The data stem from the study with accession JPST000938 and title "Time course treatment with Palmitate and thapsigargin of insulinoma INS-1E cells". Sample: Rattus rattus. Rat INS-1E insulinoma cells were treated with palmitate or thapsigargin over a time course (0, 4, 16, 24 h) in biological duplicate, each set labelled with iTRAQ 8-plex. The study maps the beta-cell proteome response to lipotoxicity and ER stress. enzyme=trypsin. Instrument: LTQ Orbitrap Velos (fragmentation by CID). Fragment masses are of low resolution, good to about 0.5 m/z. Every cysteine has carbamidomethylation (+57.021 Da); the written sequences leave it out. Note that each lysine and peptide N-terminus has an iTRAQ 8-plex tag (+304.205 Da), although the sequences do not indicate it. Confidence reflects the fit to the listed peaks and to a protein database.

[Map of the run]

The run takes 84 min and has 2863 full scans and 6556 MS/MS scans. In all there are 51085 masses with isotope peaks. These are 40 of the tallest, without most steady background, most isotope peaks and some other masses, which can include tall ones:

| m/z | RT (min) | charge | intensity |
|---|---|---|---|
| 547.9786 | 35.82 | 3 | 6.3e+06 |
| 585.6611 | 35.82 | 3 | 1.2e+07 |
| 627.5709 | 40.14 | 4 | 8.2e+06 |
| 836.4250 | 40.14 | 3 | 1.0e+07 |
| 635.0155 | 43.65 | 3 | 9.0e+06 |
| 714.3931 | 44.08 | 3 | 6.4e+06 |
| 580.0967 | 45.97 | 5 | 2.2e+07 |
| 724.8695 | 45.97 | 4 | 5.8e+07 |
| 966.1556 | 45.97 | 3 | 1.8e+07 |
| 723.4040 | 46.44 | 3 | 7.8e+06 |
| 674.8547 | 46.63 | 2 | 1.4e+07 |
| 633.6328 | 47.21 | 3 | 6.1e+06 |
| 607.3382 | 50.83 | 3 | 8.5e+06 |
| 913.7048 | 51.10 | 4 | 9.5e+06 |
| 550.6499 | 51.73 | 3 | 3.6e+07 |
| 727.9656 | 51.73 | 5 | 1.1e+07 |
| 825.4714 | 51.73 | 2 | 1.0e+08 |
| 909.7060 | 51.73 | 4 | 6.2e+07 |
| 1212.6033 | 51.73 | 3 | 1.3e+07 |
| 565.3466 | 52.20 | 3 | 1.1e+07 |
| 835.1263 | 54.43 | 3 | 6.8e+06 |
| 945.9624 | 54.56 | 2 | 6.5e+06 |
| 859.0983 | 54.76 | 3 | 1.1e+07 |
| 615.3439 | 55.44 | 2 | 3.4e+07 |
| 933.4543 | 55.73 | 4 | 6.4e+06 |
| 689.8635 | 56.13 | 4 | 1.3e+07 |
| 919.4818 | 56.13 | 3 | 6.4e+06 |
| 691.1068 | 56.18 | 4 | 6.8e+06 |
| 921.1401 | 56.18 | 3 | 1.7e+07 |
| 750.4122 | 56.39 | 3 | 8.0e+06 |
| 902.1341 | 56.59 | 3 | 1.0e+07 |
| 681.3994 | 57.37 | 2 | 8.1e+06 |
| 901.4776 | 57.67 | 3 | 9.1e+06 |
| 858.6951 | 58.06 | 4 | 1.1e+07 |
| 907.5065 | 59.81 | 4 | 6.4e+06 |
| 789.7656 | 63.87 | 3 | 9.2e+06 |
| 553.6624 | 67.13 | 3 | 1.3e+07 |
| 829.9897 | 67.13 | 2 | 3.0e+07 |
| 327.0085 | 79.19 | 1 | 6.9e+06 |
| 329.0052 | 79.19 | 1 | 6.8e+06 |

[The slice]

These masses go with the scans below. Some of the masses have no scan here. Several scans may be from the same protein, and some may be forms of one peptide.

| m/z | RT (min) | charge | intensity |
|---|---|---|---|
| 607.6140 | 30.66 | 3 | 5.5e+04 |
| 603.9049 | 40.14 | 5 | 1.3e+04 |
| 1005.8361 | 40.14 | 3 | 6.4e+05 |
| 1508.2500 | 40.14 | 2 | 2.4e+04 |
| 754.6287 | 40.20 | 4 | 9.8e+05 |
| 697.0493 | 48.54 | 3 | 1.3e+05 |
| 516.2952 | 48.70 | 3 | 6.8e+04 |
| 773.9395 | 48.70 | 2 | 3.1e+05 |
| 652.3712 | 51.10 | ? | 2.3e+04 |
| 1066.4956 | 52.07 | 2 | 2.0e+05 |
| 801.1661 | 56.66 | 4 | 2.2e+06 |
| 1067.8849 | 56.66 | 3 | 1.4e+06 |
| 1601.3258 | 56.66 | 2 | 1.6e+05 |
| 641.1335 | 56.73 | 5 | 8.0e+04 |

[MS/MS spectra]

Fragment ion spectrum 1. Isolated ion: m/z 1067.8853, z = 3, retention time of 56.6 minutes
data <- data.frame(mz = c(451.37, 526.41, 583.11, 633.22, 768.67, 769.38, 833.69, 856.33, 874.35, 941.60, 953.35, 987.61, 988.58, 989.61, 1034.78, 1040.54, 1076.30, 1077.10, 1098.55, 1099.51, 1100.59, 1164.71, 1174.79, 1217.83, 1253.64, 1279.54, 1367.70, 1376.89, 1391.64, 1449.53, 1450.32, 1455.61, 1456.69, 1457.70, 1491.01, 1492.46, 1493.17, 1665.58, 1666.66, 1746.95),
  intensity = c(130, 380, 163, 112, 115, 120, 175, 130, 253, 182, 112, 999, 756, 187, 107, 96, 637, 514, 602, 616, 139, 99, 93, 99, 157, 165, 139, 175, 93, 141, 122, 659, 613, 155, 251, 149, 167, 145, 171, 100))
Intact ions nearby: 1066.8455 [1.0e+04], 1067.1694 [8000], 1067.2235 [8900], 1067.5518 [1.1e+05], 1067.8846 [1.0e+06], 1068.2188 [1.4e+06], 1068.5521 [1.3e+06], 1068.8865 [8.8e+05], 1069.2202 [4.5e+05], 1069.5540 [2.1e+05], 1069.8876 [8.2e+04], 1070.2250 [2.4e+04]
Putative peptide: VYCENQPM(ox)LPIGLSDIPGEAM(ox)VK
Estimated confidence: 90%
From: Casein kinase II subunit beta (Csnk2b, P67874, Rattus norvegicus)
Interpreted peaks:
ion	m/z
y(1)	451.37
y(7)^2	526.41
y(12)^2	769.38
b(11)^2	833.69
b(4)	856.33
y(14)^2	874.35
b(5)-17 or b(14)-18^2	953.35
b(16)^2	1076.30
b(6)	1098.55
y(8)	1164.71
b(19)^2	1217.83
y(9)	1279.54
b(9)	1455.61
b(9) M+1	1456.69
b(11)	1665.58
b(11) M+1	1666.66
y(14)	1746.95

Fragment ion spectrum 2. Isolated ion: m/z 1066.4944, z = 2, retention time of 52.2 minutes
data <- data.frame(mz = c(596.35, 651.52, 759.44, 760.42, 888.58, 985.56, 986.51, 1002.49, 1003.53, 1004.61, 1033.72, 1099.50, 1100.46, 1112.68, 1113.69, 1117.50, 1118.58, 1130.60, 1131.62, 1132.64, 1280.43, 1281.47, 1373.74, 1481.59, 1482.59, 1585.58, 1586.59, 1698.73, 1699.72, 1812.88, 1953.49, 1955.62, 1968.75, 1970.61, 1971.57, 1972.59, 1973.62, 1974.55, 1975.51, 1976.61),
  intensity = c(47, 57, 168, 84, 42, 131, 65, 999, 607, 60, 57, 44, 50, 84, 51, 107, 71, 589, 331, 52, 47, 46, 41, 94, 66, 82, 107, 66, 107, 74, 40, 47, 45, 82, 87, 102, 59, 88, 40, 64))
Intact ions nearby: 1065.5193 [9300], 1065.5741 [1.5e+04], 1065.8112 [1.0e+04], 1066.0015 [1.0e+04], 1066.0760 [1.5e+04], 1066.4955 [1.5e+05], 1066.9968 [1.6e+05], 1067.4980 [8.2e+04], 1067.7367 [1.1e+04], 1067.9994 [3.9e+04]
Putative peptide: no confident match

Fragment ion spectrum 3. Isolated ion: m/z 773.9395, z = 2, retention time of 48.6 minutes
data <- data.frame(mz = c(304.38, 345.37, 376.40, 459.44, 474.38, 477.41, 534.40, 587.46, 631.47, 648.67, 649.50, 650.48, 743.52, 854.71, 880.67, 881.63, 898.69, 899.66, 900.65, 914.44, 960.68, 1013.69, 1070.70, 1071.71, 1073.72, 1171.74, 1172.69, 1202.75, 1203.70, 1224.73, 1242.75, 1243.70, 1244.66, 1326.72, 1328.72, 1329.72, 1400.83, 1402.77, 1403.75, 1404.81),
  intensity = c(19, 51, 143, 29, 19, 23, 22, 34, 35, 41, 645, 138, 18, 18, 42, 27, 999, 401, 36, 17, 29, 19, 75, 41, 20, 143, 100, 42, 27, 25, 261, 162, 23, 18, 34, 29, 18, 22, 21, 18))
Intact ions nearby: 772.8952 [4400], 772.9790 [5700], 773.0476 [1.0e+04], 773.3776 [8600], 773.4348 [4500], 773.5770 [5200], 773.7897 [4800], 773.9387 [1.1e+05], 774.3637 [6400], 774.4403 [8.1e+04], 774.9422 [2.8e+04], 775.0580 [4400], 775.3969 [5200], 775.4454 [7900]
Putative peptide: ATGDPTLLELGR
Estimated confidence: 99%
From: alpha-1,2-Mannosidase (Edem2, A6KI53, Rattus norvegicus)
Interpreted peaks:
ion	m/z
y(3)	345.37
b(1)	376.40
b(2)-18	459.44
y(4)	474.38
b(2)	477.41
b(3)	534.40
y(5)	587.46
b(4)-18	631.47
b(4)	649.50
b(4) M+1	650.48
y(8)-18	880.67
y(8)	898.69
y(8) M+1	899.66
b(7)	960.68
y(9)	1013.69
y(10)	1070.70
y(10) M+1	1071.71
b(8)	1073.72
y(11)	1171.74
y(11) M+1	1172.69
b(9)	1202.75
b(9) M+1	1203.70

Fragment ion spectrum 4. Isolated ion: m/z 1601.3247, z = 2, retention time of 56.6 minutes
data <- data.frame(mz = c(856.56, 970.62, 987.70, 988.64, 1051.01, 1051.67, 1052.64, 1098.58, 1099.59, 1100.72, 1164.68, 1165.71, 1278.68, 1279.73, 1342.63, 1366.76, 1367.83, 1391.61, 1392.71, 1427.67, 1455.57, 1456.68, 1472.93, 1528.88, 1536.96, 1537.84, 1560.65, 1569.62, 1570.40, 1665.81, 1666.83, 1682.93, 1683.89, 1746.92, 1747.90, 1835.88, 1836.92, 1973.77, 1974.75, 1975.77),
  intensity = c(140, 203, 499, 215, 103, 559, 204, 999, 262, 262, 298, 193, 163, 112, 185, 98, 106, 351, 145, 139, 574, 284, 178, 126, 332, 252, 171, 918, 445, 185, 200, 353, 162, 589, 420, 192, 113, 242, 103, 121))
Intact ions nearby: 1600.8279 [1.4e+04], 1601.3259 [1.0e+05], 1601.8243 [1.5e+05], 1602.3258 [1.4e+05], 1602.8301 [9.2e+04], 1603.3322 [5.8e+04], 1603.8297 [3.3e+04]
The same neutral mass as scan 1, at another charge and at about the same time. Shared peaks include that scan's b(4), b(6), b(9), b(11), y(8) and y(14).
Putative peptide: VYCENQPM(ox)LPIGLSDIPGEAM(ox)VK
Estimated confidence: 90%
From: Casein kinase II subunit beta (Csnk2b, P67874, Rattus norvegicus)
Interpreted peaks:
ion	m/z
b(4)	856.56
b(5)	970.62
y(7)	1051.67
y(7) M+1	1052.64
b(6)	1098.58
b(6) M+1	1099.59
y(8)	1164.68
y(8) M+1	1165.71
b(8)	1342.63
y(10)	1366.76
a(9)	1427.67
b(9)	1455.57
b(9) M+1	1456.68
y(12)	1536.96
y(12) M+1	1537.84
b(11)	1665.81
b(11) M+1	1666.83
y(14)	1746.92
y(14) M+1	1747.90
b(13)	1835.88
b(13) M+1	1836.92

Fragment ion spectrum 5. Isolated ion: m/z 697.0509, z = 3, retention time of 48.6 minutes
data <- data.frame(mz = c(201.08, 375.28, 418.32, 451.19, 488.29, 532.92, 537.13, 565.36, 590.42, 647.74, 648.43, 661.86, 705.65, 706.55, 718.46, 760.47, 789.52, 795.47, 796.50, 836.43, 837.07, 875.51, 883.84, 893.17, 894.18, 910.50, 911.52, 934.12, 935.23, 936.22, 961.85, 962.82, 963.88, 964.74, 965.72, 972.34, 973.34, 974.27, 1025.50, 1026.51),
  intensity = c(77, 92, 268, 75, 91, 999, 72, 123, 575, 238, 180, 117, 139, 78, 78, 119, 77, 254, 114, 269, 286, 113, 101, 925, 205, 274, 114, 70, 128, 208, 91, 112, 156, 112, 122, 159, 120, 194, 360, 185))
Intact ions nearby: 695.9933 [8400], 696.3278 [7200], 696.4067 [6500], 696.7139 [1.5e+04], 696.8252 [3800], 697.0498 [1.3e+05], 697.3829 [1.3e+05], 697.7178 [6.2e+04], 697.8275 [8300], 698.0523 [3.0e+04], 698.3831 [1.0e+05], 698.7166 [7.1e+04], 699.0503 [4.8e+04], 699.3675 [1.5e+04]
Putative peptide: LFDDDDSGKISLR
Estimated confidence: 99%
From: Centrin 3 (Cetn3, M0RCW6, Rattus norvegicus)
Interpreted peaks:
ion	m/z
y(3)	375.28
b(1)	418.32
y(4)	488.29
y(7)^2	532.92
b(2)	565.36
y(8)^2	590.42
y(9)^2	647.74
y(10)^2	705.65
b(4)	795.47
b(4) M+1	796.50
y(12)^2	836.43
b(5)	910.50
b(5) M+1	911.52
b(6)	1025.50
b(6) M+1	1026.51

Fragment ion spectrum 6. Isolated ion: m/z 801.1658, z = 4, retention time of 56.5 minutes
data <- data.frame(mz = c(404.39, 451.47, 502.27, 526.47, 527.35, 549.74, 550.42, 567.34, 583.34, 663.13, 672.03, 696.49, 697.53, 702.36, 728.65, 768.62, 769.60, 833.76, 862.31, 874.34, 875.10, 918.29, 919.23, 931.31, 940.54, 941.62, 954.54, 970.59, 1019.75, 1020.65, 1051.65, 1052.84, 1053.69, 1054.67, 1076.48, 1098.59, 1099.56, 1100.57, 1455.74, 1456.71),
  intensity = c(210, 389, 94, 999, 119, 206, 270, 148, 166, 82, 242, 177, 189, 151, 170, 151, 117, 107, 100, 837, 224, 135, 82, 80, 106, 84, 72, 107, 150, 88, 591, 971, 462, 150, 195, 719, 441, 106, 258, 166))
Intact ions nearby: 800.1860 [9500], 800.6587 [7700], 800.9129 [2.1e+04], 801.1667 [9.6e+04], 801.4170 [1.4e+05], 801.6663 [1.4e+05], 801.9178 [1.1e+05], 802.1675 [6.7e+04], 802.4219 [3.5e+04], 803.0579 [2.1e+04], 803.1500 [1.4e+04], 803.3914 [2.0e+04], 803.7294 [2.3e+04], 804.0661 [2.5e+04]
Same neutral mass as scan 1, at another charge and at about the same time. Recurring here: scan 1's b(6), b(9), b(11)^2, b(16)^2, y(1), y(7)^2 and y(14)^2.
Putative peptide: VYCENQPM(ox)LPIGLSDIPGEAM(ox)VK
Estimated confidence: 99%
From: Casein kinase II subunit beta (Csnk2b, P67874, Rattus norvegicus)
Interpreted peaks:
ion	m/z
b(1)	404.39
y(1)	451.47
y(7)^2	526.47
y(2)	550.42
b(2)	567.34
b(8)^2	672.03
y(3)	697.53
b(9)^2	728.65
y(4)	768.62
b(11)^2	833.76
b(12)^2	862.31
y(14)^2	874.34
y(6)	954.54
b(5)	970.59
b(15)^2	1019.75
y(7)	1051.65
y(17)^2	1052.84
b(16)^2	1076.48
b(6)	1098.59
b(6) M+1	1099.56
b(9)	1455.74
b(9) M+1	1456.71

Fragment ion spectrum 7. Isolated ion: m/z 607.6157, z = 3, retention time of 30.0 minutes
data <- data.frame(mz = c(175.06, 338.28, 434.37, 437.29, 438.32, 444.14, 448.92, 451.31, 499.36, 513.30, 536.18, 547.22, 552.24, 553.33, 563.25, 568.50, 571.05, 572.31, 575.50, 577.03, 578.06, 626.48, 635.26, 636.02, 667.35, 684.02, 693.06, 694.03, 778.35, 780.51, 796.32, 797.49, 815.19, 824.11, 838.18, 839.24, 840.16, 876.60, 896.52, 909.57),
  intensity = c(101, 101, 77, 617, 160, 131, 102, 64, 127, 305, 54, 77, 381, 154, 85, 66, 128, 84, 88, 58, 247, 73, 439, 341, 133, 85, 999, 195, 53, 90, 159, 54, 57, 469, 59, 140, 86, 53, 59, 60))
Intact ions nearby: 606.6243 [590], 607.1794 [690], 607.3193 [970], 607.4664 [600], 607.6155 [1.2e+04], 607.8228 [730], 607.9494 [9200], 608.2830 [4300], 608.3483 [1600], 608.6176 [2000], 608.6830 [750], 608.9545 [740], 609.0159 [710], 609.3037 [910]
Putative peptide: RFSSGGEEDDFDR
Estimated confidence: 99%
From: Actin binding LIM protein family, member 3 (Ablim3, A0ABK0M3S5, Rattus norvegicus)
Interpreted peaks:
ion	m/z
y(1)	175.06
y(3)	437.29
y(3) M+1	438.32
b(6)^2	448.92
b(7)^2	513.30
y(4)	552.24
y(4) M+1	553.33
b(8)^2	578.06
b(9)-18^2	626.48
b(9)^2	635.26
y(5)	667.35
b(10)-18^2	684.02
b(10)^2	693.06
y(6)-18	778.35
y(6)	796.32
y(6) M+1	797.49
b(12)^2	824.11
b(5)	839.24
b(5) M+1	840.16
b(6)	896.52

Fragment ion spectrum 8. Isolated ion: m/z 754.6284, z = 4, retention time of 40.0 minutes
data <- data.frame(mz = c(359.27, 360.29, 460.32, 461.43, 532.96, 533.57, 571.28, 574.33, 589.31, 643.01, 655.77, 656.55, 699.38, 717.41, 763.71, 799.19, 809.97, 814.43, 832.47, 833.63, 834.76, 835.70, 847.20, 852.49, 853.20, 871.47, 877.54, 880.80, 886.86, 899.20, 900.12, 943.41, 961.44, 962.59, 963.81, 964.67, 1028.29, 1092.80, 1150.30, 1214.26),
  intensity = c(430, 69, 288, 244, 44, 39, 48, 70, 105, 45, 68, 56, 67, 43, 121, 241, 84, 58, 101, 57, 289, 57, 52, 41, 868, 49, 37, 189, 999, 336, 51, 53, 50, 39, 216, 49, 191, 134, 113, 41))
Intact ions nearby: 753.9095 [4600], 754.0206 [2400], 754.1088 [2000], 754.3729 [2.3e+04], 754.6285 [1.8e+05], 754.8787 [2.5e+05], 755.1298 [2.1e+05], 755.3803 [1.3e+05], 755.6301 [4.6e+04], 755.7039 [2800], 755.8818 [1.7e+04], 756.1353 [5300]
Putative peptide: AKLPEYSQAAEEEEDQETPSR
Estimated confidence: 99%
From: Apoptotic chromatin condensation inducer in the nucleus (Acin1, E9PST5, Rattus norvegicus)
Interpreted peaks:
ion	m/z
y(3)	359.27
y(3) M+1	360.29
y(4)	460.32
y(5)-18	571.28
b(5)^2	574.33
y(5)	589.31
y(6)	717.41
b(8)^2	763.71
b(9)^2	799.19
y(14)^2	809.97
y(7)-18	814.43
y(7)	832.47
y(7) M+1	833.63
b(10)^2	834.76
y(15)^2	853.20
y(20)^3	880.80
b(11)^2	899.20
y(8)-18	943.41
y(8)	961.44
y(8) M+1	962.59
b(12)^2	963.81
b(13)^2	1028.29
b(14)^2	1092.80
b(15)^2	1150.30
b(16)^2	1214.26

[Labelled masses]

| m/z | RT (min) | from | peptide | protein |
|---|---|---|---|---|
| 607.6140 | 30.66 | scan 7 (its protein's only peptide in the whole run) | RFSSGGEEDDFDR | Ablim3 (rests on one peptide) |
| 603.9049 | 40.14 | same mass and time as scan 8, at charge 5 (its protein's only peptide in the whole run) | AKLPEYSQAAEEEEDQETPSR | Acin1 (rests on one peptide) |
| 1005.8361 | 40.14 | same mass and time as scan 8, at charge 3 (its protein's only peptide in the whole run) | AKLPEYSQAAEEEEDQETPSR | Acin1 (rests on one peptide) |
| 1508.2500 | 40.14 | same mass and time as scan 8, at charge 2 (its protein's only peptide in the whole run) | AKLPEYSQAAEEEEDQETPSR | Acin1 (rests on one peptide) |
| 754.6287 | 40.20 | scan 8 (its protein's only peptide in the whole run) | AKLPEYSQAAEEEEDQETPSR | Acin1 (rests on one peptide) |
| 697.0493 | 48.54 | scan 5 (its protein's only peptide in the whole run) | LFDDDDSGKISLR | Cetn3 (rests on one peptide) |
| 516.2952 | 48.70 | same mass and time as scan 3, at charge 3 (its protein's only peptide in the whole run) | ATGDPTLLELGR | Edem2 (rests on one peptide) |
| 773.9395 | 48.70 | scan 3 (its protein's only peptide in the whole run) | ATGDPTLLELGR | Edem2 (rests on one peptide) |
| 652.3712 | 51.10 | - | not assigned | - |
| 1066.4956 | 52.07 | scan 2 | not assigned | - |
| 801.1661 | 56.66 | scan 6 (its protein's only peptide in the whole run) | VYCENQPM(ox)LPIGLSDIPGEAM(ox)VK | Csnk2b (rests on one peptide) |
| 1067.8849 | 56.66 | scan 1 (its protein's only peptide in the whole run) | VYCENQPM(ox)LPIGLSDIPGEAM(ox)VK | Csnk2b (rests on one peptide) |
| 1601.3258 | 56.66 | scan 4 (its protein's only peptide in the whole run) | VYCENQPM(ox)LPIGLSDIPGEAM(ox)VK | Csnk2b (rests on one peptide) |
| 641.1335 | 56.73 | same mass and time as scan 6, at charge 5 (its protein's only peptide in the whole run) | VYCENQPM(ox)LPIGLSDIPGEAM(ox)VK | Csnk2b (rests on one peptide) |